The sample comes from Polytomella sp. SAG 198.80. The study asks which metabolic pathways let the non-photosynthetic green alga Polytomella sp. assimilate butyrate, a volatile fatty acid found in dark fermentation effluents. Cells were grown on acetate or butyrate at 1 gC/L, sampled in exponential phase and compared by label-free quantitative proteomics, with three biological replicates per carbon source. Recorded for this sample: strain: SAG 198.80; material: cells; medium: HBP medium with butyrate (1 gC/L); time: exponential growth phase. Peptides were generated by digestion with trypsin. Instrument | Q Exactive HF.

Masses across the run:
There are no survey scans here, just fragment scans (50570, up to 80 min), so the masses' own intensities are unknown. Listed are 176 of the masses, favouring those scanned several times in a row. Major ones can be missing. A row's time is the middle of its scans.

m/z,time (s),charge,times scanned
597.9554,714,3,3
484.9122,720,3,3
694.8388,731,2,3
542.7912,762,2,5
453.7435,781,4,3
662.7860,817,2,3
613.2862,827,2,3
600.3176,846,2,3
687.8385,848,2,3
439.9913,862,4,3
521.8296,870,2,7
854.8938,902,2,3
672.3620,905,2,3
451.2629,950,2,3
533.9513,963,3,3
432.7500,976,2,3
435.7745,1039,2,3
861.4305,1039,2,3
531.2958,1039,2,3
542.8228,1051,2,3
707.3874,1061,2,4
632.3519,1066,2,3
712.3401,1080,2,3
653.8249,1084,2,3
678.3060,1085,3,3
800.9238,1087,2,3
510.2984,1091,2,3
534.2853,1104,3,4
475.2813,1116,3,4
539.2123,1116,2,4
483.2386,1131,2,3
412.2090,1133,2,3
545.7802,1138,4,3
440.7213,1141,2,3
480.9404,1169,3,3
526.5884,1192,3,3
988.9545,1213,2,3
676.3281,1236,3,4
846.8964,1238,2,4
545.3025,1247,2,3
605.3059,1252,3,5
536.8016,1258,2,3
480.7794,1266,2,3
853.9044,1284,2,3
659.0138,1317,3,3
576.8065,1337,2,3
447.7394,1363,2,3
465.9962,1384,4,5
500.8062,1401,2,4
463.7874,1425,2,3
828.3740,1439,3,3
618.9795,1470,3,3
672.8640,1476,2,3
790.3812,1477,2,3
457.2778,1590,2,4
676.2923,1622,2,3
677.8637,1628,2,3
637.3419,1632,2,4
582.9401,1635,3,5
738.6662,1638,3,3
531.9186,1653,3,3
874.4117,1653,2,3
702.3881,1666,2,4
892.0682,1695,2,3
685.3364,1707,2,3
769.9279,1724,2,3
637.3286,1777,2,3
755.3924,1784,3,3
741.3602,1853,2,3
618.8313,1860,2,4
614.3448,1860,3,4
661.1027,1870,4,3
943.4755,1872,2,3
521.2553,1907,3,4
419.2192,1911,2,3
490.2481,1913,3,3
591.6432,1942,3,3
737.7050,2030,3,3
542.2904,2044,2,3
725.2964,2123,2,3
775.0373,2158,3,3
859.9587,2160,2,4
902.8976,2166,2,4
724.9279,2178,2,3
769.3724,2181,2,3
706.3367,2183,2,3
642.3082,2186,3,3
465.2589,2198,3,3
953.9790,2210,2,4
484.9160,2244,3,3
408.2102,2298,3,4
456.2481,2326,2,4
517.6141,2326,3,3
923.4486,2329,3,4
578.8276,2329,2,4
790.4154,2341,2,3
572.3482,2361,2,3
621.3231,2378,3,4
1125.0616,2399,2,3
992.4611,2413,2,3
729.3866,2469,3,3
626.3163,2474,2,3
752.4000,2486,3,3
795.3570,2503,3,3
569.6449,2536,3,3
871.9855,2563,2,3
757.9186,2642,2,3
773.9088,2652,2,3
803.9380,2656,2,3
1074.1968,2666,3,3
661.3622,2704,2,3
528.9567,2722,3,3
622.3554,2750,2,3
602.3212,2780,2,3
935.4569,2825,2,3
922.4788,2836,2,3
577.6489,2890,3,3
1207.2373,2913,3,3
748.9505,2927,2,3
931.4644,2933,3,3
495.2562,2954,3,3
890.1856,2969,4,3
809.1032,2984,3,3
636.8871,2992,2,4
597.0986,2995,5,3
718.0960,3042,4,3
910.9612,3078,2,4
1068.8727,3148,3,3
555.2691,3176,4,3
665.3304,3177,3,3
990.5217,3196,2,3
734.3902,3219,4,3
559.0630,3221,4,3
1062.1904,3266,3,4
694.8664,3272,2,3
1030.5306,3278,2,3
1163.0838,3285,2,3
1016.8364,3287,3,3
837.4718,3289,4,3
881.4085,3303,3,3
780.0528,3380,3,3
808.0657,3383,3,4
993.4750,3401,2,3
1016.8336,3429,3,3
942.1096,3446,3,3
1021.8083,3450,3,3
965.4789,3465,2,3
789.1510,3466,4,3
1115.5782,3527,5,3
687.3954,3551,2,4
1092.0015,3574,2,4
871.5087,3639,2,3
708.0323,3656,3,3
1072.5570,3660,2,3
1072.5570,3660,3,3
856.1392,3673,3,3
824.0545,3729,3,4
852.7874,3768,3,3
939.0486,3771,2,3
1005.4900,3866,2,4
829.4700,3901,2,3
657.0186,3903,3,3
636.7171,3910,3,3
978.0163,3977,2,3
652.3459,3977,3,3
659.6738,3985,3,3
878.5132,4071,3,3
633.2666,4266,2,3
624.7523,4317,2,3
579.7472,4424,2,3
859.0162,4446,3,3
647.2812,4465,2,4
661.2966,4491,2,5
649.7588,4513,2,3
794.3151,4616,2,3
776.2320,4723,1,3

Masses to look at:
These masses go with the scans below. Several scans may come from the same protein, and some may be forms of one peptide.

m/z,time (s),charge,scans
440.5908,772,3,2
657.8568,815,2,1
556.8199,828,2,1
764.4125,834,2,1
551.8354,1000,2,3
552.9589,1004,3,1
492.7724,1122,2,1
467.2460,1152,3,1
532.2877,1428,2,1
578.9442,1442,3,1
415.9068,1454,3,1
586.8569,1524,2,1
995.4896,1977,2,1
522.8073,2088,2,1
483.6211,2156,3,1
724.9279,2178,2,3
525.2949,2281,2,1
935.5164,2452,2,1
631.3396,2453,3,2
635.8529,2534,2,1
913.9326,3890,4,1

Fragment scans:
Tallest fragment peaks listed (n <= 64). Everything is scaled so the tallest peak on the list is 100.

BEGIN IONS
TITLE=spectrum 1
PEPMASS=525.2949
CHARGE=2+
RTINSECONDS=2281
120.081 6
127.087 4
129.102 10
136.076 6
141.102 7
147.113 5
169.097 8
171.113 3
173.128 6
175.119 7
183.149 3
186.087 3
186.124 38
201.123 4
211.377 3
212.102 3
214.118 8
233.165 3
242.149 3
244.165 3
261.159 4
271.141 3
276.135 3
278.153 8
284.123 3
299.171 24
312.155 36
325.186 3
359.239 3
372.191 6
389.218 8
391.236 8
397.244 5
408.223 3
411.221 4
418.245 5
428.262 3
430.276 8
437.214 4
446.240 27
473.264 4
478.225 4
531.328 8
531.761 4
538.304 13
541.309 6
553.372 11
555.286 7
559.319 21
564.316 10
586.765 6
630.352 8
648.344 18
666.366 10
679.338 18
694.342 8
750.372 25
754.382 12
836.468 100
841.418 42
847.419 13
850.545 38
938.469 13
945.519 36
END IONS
Identified fragments: imm F = 120.081, y1-H2O = 129.102, y1 = 147.113, a2 = 186.124, b2 = 214.118, b3 = 271.141, y2 = 278.153, internal-GIQ = 299.171, internal-IQF = 389.218, y3 = 391.236, internal-GIQF = 446.240, y4 = 538.304, y5 = 666.366, y7 = 836.468
Best candidate: NVGIQFLMK
Match confidence: very strong, 99%
Other contenders: none in contention
From: Uncharacterized protein (PPAR00522_LOCUS15023, A0A7S0YKC3, Polytomella parva)

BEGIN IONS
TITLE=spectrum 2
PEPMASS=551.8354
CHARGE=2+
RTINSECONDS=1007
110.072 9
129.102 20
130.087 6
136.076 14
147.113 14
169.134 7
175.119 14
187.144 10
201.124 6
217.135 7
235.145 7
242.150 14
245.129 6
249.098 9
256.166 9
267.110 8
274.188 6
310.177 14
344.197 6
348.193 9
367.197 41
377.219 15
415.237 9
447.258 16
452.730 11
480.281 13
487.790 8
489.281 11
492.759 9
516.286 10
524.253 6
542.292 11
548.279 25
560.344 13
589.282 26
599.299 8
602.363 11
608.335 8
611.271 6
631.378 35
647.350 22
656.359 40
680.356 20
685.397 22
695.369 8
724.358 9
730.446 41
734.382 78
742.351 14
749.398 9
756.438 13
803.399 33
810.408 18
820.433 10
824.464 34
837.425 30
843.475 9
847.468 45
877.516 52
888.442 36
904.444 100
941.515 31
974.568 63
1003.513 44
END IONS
Identified fragments: y1-H2O = 129.102, y1-NH3 = 130.087, y1 = 147.113, internal-PFV = 344.197, y4 = 348.193, internal-PFVA = 415.237, y5 = 447.258, y10²⁺ = 487.790, y6 = 560.344, y7 = 631.378, y8 = 730.446, y9 = 877.516, y10 = 974.568
Best candidate: KPFVAIVGGSK
Match confidence: very strong, 99%
Other contenders: none in contention
From: Phosphoglycerate kinase (A6XGS2, Polytomella parva)

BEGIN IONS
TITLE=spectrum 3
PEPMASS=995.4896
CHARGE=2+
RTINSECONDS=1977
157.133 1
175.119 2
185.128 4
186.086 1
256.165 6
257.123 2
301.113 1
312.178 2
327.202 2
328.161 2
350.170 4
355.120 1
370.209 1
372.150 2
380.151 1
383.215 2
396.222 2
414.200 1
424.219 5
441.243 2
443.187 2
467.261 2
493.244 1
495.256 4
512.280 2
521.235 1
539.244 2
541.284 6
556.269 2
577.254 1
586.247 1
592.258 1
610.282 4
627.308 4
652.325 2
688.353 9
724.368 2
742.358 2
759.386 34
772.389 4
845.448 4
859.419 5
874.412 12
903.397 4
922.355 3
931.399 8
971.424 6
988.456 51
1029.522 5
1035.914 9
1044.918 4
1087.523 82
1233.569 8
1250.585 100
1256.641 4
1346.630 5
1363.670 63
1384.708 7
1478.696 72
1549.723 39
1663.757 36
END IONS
Identified fragments: a2 = 157.133, y1 = 175.119, b2 = 185.128, internal-AN = 186.086, b3 = 256.165, internal-AAN = 257.123, internal-NAD = 301.113, y2 = 312.178, b4 = 327.202, internal-AANA = 328.161, internal-LAAN = 370.209, internal-ANAD = 372.150, y3 = 383.215, internal-NADL = 414.200, b5-NH3 = 424.219, b5 = 441.243, b6-NH3 = 495.256, b6 = 512.280, y5 = 541.284, b7-NH3 = 610.282, b7 = 627.308, y6 = 688.353, y7-NH3 = 742.358, y7 = 759.386, y8 = 874.412, y9-NH3 = 971.424, y9 = 988.456, y10 = 1087.523, y11-NH3 = 1233.569, y11 = 1250.585, y12 = 1363.670, y13 = 1478.696, y14 = 1549.723
Best candidate: ALAANADLYVNDAFGTAHR
Match confidence: very strong, 99%
Other contenders: none in contention
From: Phosphoglycerate kinase (A6XGS2, Polytomella parva)

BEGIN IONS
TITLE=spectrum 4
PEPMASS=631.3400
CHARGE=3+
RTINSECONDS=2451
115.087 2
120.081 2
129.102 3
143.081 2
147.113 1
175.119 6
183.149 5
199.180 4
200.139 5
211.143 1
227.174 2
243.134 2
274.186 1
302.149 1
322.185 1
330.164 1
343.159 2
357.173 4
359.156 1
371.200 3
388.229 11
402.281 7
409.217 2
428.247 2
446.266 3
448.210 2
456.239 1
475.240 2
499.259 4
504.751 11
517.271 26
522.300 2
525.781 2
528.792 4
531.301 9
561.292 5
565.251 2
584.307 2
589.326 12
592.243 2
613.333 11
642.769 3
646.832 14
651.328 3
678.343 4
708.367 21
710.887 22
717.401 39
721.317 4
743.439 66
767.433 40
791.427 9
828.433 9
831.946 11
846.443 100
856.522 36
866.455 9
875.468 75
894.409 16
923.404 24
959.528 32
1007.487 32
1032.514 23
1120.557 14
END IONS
Identified fragments: a2 = 115.087, b2 = 143.081, y1 = 175.119, internal-IL-CO = 199.180, internal-IL = 227.174, internal-EL = 243.134, y2 = 274.186, internal-SEL = 330.164, internal-ENV = 343.159, internal-LEN = 357.173, b4 = 359.156, y3-NH3 = 371.200, y3 = 388.229, y4-H2O = 499.259, y4 = 517.271, y10²⁺ = 589.326, y5-NH3 = 613.333, y12²⁺ = 710.887, y6 = 743.439, y13²⁺ = 767.433, y14²⁺ = 831.946, y7 = 856.522, y15-H2O²⁺ = 866.455, y15²⁺ = 875.468, b9 = 923.404
Best candidate: AASELKDGEILLLENVR and a sodium ion in place of a proton (+21.982 Da), position not fixed by the fragments
Match confidence: strong, 90%
Other contenders: none in contention
From: Phosphoglycerate kinase (A6XGS2, Polytomella parva)

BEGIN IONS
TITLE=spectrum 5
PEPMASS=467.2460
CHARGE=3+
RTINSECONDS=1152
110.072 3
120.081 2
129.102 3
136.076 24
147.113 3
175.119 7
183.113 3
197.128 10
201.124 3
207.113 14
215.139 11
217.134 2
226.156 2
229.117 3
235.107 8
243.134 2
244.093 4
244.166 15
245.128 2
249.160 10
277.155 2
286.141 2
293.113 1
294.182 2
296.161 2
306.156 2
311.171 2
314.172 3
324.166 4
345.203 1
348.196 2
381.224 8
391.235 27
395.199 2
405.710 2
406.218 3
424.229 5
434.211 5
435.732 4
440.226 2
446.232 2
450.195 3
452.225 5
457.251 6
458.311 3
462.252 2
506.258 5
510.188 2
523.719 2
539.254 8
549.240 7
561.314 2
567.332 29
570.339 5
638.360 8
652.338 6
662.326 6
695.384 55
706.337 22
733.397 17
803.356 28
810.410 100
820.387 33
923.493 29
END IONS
Identified fragments: imm H = 110.072, y1-H2O = 129.102, imm Y = 136.076, y1 = 147.113, internal-LD-CO = 201.124, internal-AY-CO = 207.113, a2 = 215.139, y2-H2O = 226.156, internal-LD = 229.117, internal-AY = 235.107, b2 = 243.134, internal-DGA = 244.093, y2 = 244.166, internal-YL-CO = 249.160, internal-YL = 277.155, internal-LDG = 286.141, b3-H2O = 296.161, internal-VSH-H2O = 306.156, y6-NH3²⁺ = 311.171, b3 = 314.172, internal-VSH = 324.166, y7²⁺ = 348.196, y3 = 381.224, y8²⁺ = 405.710, y12³⁺ = 424.229, y9²⁺ = 462.252, y6 = 638.360, y7 = 695.384, y8 = 810.410, y9 = 923.493
Best candidate: ELAYLDGAVSHPK
Match confidence: very strong, 99%
Other contenders: none in contention
From: Phosphoglycerate kinase (A6XGS2, Polytomella parva)

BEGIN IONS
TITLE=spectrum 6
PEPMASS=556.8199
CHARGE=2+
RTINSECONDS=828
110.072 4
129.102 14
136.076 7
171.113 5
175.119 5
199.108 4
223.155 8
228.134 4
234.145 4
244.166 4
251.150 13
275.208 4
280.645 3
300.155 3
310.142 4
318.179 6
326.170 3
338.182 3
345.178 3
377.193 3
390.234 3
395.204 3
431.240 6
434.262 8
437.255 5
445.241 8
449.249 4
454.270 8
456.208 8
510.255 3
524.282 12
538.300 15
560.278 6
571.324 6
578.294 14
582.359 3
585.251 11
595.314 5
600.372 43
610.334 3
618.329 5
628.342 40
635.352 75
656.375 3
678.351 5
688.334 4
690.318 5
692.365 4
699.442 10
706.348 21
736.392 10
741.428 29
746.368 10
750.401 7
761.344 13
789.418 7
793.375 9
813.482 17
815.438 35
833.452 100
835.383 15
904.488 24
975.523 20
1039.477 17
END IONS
Identified fragments: y1-H2O = 129.102, y2 = 275.208, b3 = 300.155, y3 = 390.234, y5-H2O = 582.359, y5 = 600.372, y6 = 699.442, y7 = 813.482
Best candidate: ADLNVPLDKK
Match confidence: strong, 90%
Other contenders: none in contention
From: Phosphoglycerate kinase (A6XGS2, Polytomella parva)

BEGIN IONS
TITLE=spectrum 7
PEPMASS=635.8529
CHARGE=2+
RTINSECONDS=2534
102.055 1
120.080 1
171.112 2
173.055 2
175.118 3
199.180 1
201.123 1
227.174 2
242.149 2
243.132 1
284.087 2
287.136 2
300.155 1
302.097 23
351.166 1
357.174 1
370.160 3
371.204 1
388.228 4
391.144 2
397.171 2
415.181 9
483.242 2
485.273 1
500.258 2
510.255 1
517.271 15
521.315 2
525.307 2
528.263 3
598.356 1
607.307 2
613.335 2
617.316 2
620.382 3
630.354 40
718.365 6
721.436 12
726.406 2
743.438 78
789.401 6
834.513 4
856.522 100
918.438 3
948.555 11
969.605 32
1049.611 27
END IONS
Against scan 4, this peptide measures about 621.31 Da lighter. The peaks in common include that scan's y1, y3, y4, y6 and y7. Shifted by that mass: scan 4's b9 to 302.097 (b3 here).
Identified fragments: imm E = 102.055, b2 = 173.055, y1 = 175.118, internal-IL-CO = 199.180, internal-IL = 227.174, internal-EI = 243.132, b3-H2O = 284.087, internal-GEI = 300.155, b3 = 302.097, internal-LEN = 357.174, y3-NH3 = 371.204, y3 = 388.228, b4-H2O = 397.171, b4 = 415.181, b5-H2O = 510.255, y4 = 517.271, b5 = 528.263, y5 = 630.354, y6-NH3 = 726.406, y6 = 743.438, y7 = 856.522, y8 = 969.605
Best candidate: DGEILLLENVR
Match confidence: very strong, 99%
Other contenders: none in contention
From: Phosphoglycerate kinase (A6XGS2, Polytomella parva)
Probable second peptide in the scan: VAALSTSDITNLTVAFKR [z=3] - b2 = 171.112, b3 = 242.149, y4 = 521.315, y5 = 620.382, y6 = 721.436, y7 = 834.513, y8 = 948.555, y9 = 1049.611

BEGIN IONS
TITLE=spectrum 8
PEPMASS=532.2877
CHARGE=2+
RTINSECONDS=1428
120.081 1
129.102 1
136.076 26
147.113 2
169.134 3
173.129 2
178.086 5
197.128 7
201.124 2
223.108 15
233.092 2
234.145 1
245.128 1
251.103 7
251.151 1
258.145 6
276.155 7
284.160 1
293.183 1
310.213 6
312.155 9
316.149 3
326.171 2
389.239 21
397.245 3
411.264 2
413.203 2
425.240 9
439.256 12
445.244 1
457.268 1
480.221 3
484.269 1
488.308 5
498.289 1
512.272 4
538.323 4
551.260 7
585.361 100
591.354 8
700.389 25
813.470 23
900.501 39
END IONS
Identified fragments: y1-H2O = 129.102, imm Y = 136.076, y1 = 147.113, internal-PV-CO = 169.134, internal-SL-CO = 173.129, internal-PV = 197.128, internal-SL = 201.124, a2 = 223.108, b2-H2O = 233.092, b2 = 251.103, y2-H2O = 258.145, y2 = 276.155, y5²⁺ = 293.183, internal-PVI = 310.213, internal-DPV = 312.155, internal-SLD = 316.149, internal-LDP = 326.171, y3 = 389.239, internal-SLDP = 413.203, internal-LDPV = 425.240, internal-PVIE = 439.256, y4 = 488.308, y5 = 585.361, y6 = 700.389, y7 = 813.470, y8 = 900.501
Best candidate: YSLDPVIEK
Match confidence: very strong, 99%
Other contenders: none in contention
From: Phosphoglycerate kinase (A6XGS2, Polytomella parva)

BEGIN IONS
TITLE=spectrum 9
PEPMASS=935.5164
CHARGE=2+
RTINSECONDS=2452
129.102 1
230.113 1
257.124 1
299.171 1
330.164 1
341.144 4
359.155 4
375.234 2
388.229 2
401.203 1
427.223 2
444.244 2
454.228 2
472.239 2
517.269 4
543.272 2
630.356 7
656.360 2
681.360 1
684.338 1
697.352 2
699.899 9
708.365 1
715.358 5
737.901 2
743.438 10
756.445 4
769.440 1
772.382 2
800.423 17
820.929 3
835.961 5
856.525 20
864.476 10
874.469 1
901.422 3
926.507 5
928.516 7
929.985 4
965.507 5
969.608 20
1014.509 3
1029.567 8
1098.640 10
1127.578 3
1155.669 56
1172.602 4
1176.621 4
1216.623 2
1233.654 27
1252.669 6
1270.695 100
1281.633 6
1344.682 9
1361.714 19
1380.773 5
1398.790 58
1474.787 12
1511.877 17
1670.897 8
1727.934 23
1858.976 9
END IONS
Compared with scan 4, this peptide measures about 21.98 Da lighter. Shared peaks include scan 4's b4, y3, y4, y6 and y7. Moved by the same mass, divided by the ion's charge: scan 4's b9 to 901.422, y12²⁺ to 699.899, y13²⁺ to 756.445, y15²⁺ to 864.476.
Identified fragments: b3 = 230.113, internal-SEL = 330.164, b4-H2O = 341.144, b4 = 359.155, y3 = 388.229, internal-ASEL = 401.203, a5 = 444.244, b5-H2O = 454.228, b5 = 472.239, y4 = 517.269, y5 = 630.356, b7-H2O = 697.352, y12²⁺ = 699.899, b7 = 715.358, y6 = 743.438, y13²⁺ = 756.445, b8 = 772.382, y7 = 856.525, y15²⁺ = 864.476, b9 = 901.422, p-H2O²⁺ = 926.507, y8 = 969.608, b10 = 1014.509, y9 = 1098.640, b11 = 1127.578, y10 = 1155.669, y11 = 1270.695, y12-H2O = 1380.773, y12 = 1398.790, y13 = 1511.877, y15 = 1727.934
Best candidate: AASELKDGEILLLENVR
Match confidence: very strong, 99%
Other contenders: none in contention
From: Phosphoglycerate kinase (A6XGS2, Polytomella parva)
Probable second peptide in the scan: AVQQSTGTVAMGPVIQGFTKPVNDLSR [z=3] - b3 = 299.171, y3 = 375.234, y7 = 800.423, y8 = 928.516, y9 = 1029.567, y11 = 1233.654, y12 = 1361.714, y13 = 1474.787, y17 = 1858.976

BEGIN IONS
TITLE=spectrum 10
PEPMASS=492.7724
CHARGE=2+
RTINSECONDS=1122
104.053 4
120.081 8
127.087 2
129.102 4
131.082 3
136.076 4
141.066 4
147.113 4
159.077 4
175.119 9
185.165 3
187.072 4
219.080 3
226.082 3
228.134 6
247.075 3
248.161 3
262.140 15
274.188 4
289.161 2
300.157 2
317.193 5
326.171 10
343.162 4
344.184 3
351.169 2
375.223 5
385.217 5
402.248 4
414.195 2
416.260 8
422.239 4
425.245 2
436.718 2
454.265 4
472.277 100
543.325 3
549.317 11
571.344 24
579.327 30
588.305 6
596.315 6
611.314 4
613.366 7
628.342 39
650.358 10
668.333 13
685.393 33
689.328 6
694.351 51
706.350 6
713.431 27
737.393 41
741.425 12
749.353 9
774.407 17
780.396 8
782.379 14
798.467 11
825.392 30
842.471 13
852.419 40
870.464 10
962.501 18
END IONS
Compared with scan 6, this peptide measures about 128.09 Da lighter. The peaks in common include that scan's b3. Shifted by that mass: that scan's y2 to 147.113 (y1 here), y3 to 262.140 (y2 here), y5 to 472.277 (y4 here), y6 to 571.344 (y5 here), y7 to 685.393 (y6 here).
Identified fragments: y1-H2O = 129.102, y1 = 147.113, a2 = 159.077, b2 = 187.072, y2 = 262.140, b3 = 300.157, internal-PLD = 326.171, internal-DLN = 343.162, y3 = 375.223, b4 = 414.195, y4-H2O = 454.265, y4 = 472.277, y5 = 571.344, y6 = 685.393, y7 = 798.467
Best candidate: ADLNVPLDK
Match confidence: very strong, 99%
Other contenders: none in contention
From: Phosphoglycerate kinase (A6XGS2, Polytomella parva)
Probable second peptide in the scan: MDSTFLNR [z=2] - y1 = 175.119, b2 = 247.075, y2 = 289.161, y3 = 402.248, y4 = 549.317, y5 = 650.358, y6 = 737.393, y7 = 852.419

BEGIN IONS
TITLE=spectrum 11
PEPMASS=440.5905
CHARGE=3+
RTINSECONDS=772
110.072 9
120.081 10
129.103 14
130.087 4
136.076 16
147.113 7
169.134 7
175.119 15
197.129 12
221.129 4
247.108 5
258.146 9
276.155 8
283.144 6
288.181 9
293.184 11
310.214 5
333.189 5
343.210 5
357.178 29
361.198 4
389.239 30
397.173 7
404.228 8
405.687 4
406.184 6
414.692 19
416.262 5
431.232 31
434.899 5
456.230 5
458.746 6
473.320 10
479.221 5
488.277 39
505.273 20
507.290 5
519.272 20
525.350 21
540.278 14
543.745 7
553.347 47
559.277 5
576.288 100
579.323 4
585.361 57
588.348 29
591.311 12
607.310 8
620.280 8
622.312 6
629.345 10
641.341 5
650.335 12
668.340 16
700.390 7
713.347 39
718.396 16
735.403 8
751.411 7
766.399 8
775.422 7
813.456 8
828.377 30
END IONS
Compared with scan 8, the neutral mass is about 256.19 Da heavier. Shared peaks include that scan's y1, y2, y3, y5, y5²⁺ and y6. Shifted by that mass: scan 8's b2 to 507.290 (b4 here).
Identified fragments: b2²⁺ = 129.103, y1-NH3 = 130.087, imm Y = 136.076, y1 = 147.113, y2-H2O = 258.146, y2 = 276.155, y5²⁺ = 293.184, internal-PVI = 310.214, y3 = 389.239, b4 = 507.290, y5 = 585.361, y6 = 700.390, b6 = 735.403
Best candidate: KKYSLDPVIEK
Match confidence: very strong, 99%
Other contenders: none in contention
From: Phosphoglycerate kinase (A6XGS2, Polytomella parva)

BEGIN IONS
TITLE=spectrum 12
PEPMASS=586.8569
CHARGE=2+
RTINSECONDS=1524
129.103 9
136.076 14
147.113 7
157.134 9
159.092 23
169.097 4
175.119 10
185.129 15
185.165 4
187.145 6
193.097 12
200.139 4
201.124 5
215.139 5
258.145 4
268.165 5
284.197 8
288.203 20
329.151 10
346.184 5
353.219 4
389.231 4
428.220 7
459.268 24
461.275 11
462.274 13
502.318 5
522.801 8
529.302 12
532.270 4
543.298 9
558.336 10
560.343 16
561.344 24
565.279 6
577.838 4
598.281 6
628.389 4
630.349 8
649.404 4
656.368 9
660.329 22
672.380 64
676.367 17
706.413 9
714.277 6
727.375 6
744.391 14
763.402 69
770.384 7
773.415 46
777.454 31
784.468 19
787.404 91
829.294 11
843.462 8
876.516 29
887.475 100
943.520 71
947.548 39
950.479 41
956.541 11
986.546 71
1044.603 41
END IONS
Identified fragments: y1-H2O = 129.103, y1 = 147.113, y2-H2O = 258.145, y7²⁺ = 389.231, y4 = 502.318, y10²⁺ = 522.801, y5 = 649.404, y6 = 706.413, y7 = 777.454, b8 = 784.468, y8 = 876.516, y9 = 947.548, y10 = 1044.603
Best candidate: KPAVAGFLLEK
Match confidence: very strong, 99%
Other contenders: none in contention
From: Phosphoglycerate kinase (A6XGS2, Polytomella parva)

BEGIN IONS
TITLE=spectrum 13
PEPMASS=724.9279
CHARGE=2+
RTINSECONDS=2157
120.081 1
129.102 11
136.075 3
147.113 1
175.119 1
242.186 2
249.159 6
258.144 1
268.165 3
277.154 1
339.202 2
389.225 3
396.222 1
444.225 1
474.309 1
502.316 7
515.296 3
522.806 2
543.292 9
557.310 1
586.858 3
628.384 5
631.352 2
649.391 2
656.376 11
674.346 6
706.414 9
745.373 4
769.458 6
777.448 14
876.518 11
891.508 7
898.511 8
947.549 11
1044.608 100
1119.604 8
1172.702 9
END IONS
Compared with scan 12, this peptide measures about 276.14 Da heavier. Recurring here: scan 12's y1, y5, y6, y7, y7²⁺, y8, y10 and y10²⁺.
Identified fragments: imm F = 120.081, y1-H2O = 129.102, imm Y = 136.075, y1 = 147.113, internal-LK = 242.186, a2 = 249.159, y2-H2O = 258.144, internal-PAV = 268.165, b2 = 277.154, internal-PAVA = 339.202, y7²⁺ = 389.225, internal-PAVAG = 396.222, y10²⁺ = 522.806, internal-PAVAGF = 543.292, y11²⁺ = 586.858, y5 = 649.391, y6 = 706.414, y7 = 777.448, y8 = 876.518, y10 = 1044.608, y11 = 1172.702
Best candidate: YLKPAVAGFLLEK
Match confidence: very strong, 99%
Other contenders: none in contention
From: Phosphoglycerate kinase (A6XGS2, Polytomella parva)

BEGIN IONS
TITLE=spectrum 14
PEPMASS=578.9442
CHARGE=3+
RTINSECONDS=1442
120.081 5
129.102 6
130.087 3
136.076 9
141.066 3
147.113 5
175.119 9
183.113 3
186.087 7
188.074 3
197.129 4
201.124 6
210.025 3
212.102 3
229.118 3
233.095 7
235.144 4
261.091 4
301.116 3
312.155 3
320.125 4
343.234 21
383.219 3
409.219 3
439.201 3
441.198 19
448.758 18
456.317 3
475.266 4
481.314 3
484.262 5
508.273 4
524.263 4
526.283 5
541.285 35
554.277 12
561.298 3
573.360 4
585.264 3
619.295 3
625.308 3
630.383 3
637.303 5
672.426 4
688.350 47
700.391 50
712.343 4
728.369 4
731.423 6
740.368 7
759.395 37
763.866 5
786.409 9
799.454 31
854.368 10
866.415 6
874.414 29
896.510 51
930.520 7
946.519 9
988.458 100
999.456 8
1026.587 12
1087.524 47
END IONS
Against scan 3, the neutral mass is about 255.15 Da lighter. Recurring here: scan 3's y1, y3, y5, y6, y7, y8, y9 and y10. Shifted by that mass: scan 3's b5 to 186.087 (b2 here).
Identified fragments: imm F = 120.081, imm Y = 136.076, y1 = 175.119, b2 = 186.087, internal-DL-CO = 201.124, internal-DL = 229.118, internal-NAD = 301.116, y3 = 383.219, y4 = 484.262, y5-NH3 = 524.263, y5 = 541.285, y6 = 688.350, y7 = 759.395, y8 = 874.414, y9 = 988.458, y10 = 1087.524
Best candidate: ANADLYVNDAFGTAHR
Match confidence: very strong, 99%
Other contenders: none in contention
From: Phosphoglycerate kinase (A6XGS2, Polytomella parva)

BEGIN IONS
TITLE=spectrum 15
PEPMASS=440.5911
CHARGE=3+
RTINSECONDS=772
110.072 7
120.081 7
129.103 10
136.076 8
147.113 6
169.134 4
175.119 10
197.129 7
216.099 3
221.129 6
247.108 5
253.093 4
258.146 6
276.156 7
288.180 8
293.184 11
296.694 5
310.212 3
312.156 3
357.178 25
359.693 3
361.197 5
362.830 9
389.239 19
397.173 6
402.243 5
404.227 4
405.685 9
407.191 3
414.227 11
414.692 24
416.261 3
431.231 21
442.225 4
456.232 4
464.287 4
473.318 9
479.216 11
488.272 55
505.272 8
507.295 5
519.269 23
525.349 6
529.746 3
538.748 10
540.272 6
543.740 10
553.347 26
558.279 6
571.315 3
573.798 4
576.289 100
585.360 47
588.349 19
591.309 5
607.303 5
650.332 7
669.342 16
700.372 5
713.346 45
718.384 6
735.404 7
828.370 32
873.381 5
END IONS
Same precursor as scan 11 and at about the same time. Recurring here: scan 11's b2²⁺, b4, b6, y1, y2, y3, y5 and y5²⁺.
Identified fragments: b2²⁺ = 129.103, imm Y = 136.076, y1 = 147.113, y2-H2O = 258.146, y2 = 276.156, y5²⁺ = 293.184, b6-NH3²⁺ = 359.693, y3 = 389.239, b4 = 507.295, y5 = 585.360, b6-NH3 = 718.384, b6 = 735.404
Best candidate: KKYSLDPVIEK
Match confidence: very strong, 99%
Other contenders: none in contention
From: Phosphoglycerate kinase (A6XGS2, Polytomella parva)

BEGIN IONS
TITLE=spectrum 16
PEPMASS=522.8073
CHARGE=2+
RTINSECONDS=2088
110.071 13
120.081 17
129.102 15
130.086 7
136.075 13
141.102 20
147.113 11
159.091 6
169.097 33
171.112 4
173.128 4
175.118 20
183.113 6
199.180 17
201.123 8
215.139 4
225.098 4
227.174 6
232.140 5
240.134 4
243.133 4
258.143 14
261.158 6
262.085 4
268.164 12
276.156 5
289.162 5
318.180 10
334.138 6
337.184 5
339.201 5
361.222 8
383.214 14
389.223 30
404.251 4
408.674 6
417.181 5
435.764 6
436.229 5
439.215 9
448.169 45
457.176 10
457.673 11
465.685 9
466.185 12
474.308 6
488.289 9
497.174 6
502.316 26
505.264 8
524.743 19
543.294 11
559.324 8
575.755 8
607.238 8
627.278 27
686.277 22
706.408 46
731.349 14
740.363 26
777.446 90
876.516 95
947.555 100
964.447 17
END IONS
Against scan 12, the neutral mass is about 128.10 Da lighter. Shared peaks include that scan's y1, y4, y6, y7, y7²⁺, y8 and y9.
Identified fragments: imm F = 120.081, y1-H2O = 129.102, y1-NH3 = 130.086, a2 = 141.102, y1 = 147.113, b2 = 169.097, internal-AV = 171.112, internal-LL-CO = 199.180, internal-LE-CO = 215.139, internal-LL = 227.174, internal-LE = 243.133, y2-H2O = 258.143, internal-FL = 261.158, b3 = 268.164, y2 = 276.156, internal-GFL = 318.180, b4 = 339.201, y7²⁺ = 389.223, y4 = 502.316, b6 = 543.294, y6 = 706.408, y7 = 777.446, y8 = 876.516, y9 = 947.555
Best candidate: PAVAGFLLEK
Match confidence: very strong, 99%
Other contenders: none in contention
From: Phosphoglycerate kinase (A6XGS2, Polytomella parva)

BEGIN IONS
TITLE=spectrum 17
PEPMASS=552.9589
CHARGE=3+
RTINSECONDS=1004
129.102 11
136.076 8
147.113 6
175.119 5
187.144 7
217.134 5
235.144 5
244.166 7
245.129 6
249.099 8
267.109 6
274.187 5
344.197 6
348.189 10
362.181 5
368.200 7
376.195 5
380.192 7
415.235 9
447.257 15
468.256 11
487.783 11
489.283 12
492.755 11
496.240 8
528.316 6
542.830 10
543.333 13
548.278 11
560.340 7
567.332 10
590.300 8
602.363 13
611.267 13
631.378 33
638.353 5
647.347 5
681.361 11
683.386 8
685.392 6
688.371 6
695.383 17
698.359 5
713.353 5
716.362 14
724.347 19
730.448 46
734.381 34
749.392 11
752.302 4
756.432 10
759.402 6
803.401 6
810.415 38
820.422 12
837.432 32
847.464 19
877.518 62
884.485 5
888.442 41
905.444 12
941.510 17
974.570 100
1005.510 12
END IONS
Against scan 5, this peptide measures about 257.14 Da heavier. Recurring here: that scan's y1, y2, y6, y7, y7²⁺ and y8.
Identified fragments: y1-H2O = 129.102, imm Y = 136.076, y1 = 147.113, y2 = 244.166, y7²⁺ = 348.189, y4 = 468.256, y5 = 567.332, y6 = 638.353, y7 = 695.383, b13-H2O²⁺ = 698.359, b6-H2O = 716.362, b6 = 734.381, y8 = 810.415, b7 = 847.464
Best candidate: EKELAYLDGAVSHPK
Match confidence: very strong, 99%
Other contenders: none in contention
From: Phosphoglycerate kinase (A6XGS2, Polytomella parva)

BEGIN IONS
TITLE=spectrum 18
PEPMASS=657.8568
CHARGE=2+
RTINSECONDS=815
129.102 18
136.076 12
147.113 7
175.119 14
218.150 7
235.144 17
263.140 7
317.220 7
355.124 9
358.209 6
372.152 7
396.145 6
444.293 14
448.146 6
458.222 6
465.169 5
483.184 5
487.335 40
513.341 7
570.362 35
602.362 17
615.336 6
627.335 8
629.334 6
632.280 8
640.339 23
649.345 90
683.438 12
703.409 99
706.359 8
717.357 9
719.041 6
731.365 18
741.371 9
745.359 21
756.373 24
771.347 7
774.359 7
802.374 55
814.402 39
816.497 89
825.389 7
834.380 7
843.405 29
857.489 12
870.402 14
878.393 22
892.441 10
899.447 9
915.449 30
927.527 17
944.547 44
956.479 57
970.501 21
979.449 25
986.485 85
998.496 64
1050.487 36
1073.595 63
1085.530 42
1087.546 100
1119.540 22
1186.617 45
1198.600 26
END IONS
Identified fragments: y1-H2O = 129.102, y1 = 147.113, y2 = 218.150, y3 = 317.220, b4 = 458.222, y5 = 513.341, y6 = 570.362, b5 = 632.280, p-NH3²⁺ = 649.345, y7 = 683.438, a6 = 717.357, b6 = 745.359, b7 = 802.374, y8 = 857.489, b8 = 899.447, a9 = 970.501, b9 = 998.496, y10 = 1087.546, y11 = 1186.617
Best candidate: KVDDC[+71.0371]IGPVVAK
Match confidence: strong, 90%
Other contenders: none in contention
From: Phosphoglycerate kinase (A6XGS2, Polytomella parva)

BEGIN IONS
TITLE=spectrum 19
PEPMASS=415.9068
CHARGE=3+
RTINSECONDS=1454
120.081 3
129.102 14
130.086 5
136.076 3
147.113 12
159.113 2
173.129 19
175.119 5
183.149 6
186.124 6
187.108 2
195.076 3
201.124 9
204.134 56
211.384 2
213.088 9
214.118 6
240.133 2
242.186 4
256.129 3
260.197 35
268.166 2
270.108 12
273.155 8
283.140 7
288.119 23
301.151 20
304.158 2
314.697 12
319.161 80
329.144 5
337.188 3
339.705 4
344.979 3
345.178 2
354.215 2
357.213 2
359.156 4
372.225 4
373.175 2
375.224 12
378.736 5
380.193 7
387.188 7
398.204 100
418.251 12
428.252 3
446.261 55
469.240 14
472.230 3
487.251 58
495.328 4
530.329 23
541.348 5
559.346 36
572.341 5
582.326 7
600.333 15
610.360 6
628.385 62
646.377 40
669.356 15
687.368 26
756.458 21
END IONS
Identified fragments: y1-H2O = 129.102, y1-NH3 = 130.086, y1 = 147.113, y2-H2O = 242.186, y2 = 260.197, b4-H2O = 354.215, y3-H2O = 357.213, internal-SVGD = 359.156, b4 = 372.225, internal-GDLS = 373.175, y3 = 375.224, internal-SIAD = 387.188, y4-H2O = 428.252, y4 = 446.261, b5-H2O = 469.240, b5 = 487.251, y5 = 559.346, a6 = 572.341, b6-H2O = 582.326, b6 = 600.333, y6 = 646.377, b7-H2O = 669.356, b7 = 687.368
Best candidate: KSVGDLSIADLK
Match confidence: very strong, 98%
Other contenders: none in contention
From: Phosphoglycerate kinase (A6XGS2, Polytomella parva)

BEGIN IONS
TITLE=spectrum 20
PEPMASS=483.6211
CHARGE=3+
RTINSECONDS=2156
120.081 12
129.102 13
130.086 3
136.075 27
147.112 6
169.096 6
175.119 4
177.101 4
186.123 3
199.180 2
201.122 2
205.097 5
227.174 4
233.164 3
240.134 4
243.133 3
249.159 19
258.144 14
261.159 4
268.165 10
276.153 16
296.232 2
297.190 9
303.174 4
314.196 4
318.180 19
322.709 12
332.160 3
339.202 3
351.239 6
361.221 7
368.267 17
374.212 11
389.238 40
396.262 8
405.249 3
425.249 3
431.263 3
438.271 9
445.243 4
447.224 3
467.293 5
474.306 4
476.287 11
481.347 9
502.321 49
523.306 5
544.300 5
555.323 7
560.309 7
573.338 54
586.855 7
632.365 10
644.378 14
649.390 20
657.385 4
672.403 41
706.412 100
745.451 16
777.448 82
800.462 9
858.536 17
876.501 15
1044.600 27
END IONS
The same neutral mass as scan 13, in a different charge state and at about the same time. Shared peaks include that scan's y1, y5, y6, y7, y10 and y11²⁺.
Identified fragments: imm F = 120.081, y1-H2O = 129.102, y1-NH3 = 130.086, imm Y = 136.075, y1 = 147.112, internal-PA = 169.096, internal-GF-CO = 177.101, internal-LL-CO = 199.180, internal-GF = 205.097, internal-LL = 227.174, internal-FL-CO = 233.164, internal-LE = 243.133, a2 = 249.159, y2-H2O = 258.144, internal-FL = 261.159, internal-PAV = 268.165, y2 = 276.153, internal-KPA = 297.190, internal-GFL = 318.180, internal-PAVA = 339.202, y3 = 389.238, internal-KPAV = 396.262, b3 = 405.249, internal-GFLL = 431.263, y4 = 502.321, b5-H2O = 555.323, b5 = 573.338, y11²⁺ = 586.855, y5-NH3 = 632.365, y5 = 649.390, b6 = 672.403, y6 = 706.412, y7 = 777.448, b8 = 800.462, y10 = 1044.600
Best candidate: YLKPAVAGFLLEK
Match confidence: very strong, 99%
Other contenders: none in contention
From: Phosphoglycerate kinase (A6XGS2, Polytomella parva)

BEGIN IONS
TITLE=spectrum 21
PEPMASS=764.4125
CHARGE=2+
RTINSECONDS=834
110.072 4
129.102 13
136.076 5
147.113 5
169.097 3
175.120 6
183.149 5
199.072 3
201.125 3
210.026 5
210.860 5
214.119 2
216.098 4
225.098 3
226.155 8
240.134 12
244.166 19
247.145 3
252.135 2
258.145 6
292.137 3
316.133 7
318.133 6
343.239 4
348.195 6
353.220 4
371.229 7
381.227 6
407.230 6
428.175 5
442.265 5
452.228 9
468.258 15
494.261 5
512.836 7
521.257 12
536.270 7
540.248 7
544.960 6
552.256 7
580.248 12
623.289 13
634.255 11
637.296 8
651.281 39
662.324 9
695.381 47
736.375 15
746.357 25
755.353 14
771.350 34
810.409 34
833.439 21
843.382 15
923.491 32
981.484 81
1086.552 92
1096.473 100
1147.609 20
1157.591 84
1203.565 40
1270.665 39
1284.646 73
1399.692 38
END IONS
Compared with scan 5, this peptide measures about 128.09 Da heavier. The peaks in common include that scan's y1, y2, y3, y7, y7²⁺, y8 and y9. Moved by the same mass: scan 5's b2 to 371.229 (b3 here), b3 to 442.265 (b4 here).
Identified fragments: imm H = 110.072, y1-H2O = 129.102, imm Y = 136.076, y1 = 147.113, internal-SH = 225.098, y2-H2O = 226.155, b2-H2O = 240.134, y2 = 244.166, b2 = 258.145, a3 = 343.239, y7²⁺ = 348.195, b3-H2O = 353.220, b3 = 371.229, y3 = 381.227, b4 = 442.265, y4 = 468.258, y7 = 695.381, y8 = 810.409, b7 = 833.439, y9 = 923.491, y10 = 1086.552, b11 = 1147.609, y11 = 1157.591, y12 = 1270.665, b12 = 1284.646
Best candidate: KELAYLDGAVSHPK
Match confidence: very strong, 99%
Other contenders: none in contention
From: Phosphoglycerate kinase (A6XGS2, Polytomella parva)

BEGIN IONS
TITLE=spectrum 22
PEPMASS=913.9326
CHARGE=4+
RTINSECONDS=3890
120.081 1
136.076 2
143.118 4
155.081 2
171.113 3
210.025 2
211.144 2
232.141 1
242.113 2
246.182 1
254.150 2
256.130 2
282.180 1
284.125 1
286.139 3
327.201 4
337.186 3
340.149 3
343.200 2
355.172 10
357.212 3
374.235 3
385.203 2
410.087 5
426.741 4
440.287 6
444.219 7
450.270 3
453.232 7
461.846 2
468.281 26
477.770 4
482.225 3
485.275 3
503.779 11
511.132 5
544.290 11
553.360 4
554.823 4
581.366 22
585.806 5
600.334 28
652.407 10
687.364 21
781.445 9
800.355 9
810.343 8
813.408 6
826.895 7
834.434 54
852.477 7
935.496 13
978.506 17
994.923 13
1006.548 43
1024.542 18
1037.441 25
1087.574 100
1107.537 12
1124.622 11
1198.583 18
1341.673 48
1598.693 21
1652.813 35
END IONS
Identified fragments: none
Best candidate: unknown

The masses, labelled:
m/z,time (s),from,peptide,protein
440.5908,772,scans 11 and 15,KKYSLDPVIEK,Phosphoglycerate kinase (A6XGS2)
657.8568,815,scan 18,KVDDC[+71.0371]IGPVVAK,Phosphoglycerate kinase (A6XGS2)
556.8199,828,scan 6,ADLNVPLDKK,Phosphoglycerate kinase (A6XGS2)
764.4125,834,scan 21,KELAYLDGAVSHPK,Phosphoglycerate kinase (A6XGS2)
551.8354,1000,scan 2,KPFVAIVGGSK,Phosphoglycerate kinase (A6XGS2)
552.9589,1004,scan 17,EKELAYLDGAVSHPK,Phosphoglycerate kinase (A6XGS2)
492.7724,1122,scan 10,ADLNVPLDK,Phosphoglycerate kinase (A6XGS2)
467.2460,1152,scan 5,ELAYLDGAVSHPK,Phosphoglycerate kinase (A6XGS2)
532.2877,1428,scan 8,YSLDPVIEK,Phosphoglycerate kinase (A6XGS2)
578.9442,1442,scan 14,ANADLYVNDAFGTAHR,Phosphoglycerate kinase (A6XGS2)
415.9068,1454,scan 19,KSVGDLSIADLK,Phosphoglycerate kinase (A6XGS2)
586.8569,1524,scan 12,KPAVAGFLLEK,Phosphoglycerate kinase (A6XGS2)
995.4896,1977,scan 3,ALAANADLYVNDAFGTAHR,Phosphoglycerate kinase (A6XGS2)
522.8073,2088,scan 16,PAVAGFLLEK,Phosphoglycerate kinase (A6XGS2)
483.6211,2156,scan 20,YLKPAVAGFLLEK,Phosphoglycerate kinase (A6XGS2)
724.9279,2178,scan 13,YLKPAVAGFLLEK,Phosphoglycerate kinase (A6XGS2)
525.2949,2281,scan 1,NVGIQFLMK,Uncharacterized protein (A0A7S0YKC3)
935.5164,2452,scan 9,AASELKDGEILLLENVR,Phosphoglycerate kinase (A6XGS2)
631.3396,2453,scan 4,"AASELKDGEILLLENVR and a sodium ion in place of a proton (+21.982 Da), position not fixed by the fragments",Phosphoglycerate kinase (A6XGS2)
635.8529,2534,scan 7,DGEILLLENVR,Phosphoglycerate kinase (A6XGS2)
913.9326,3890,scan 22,no label,-

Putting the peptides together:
- Scans 2, 3, 4, 5, 6, 7, 8, 9, 10, 11, 12, 13, 14, 15, 16, 17, 18, 19, 20 and 21: 17 peptides of Phosphoglycerate kinase (A6XGS2, Polytomella parva). These scans cover residues 39-50, 58-67, 109-119, 130-158, 173-191 and 202-238 of its 259 residues.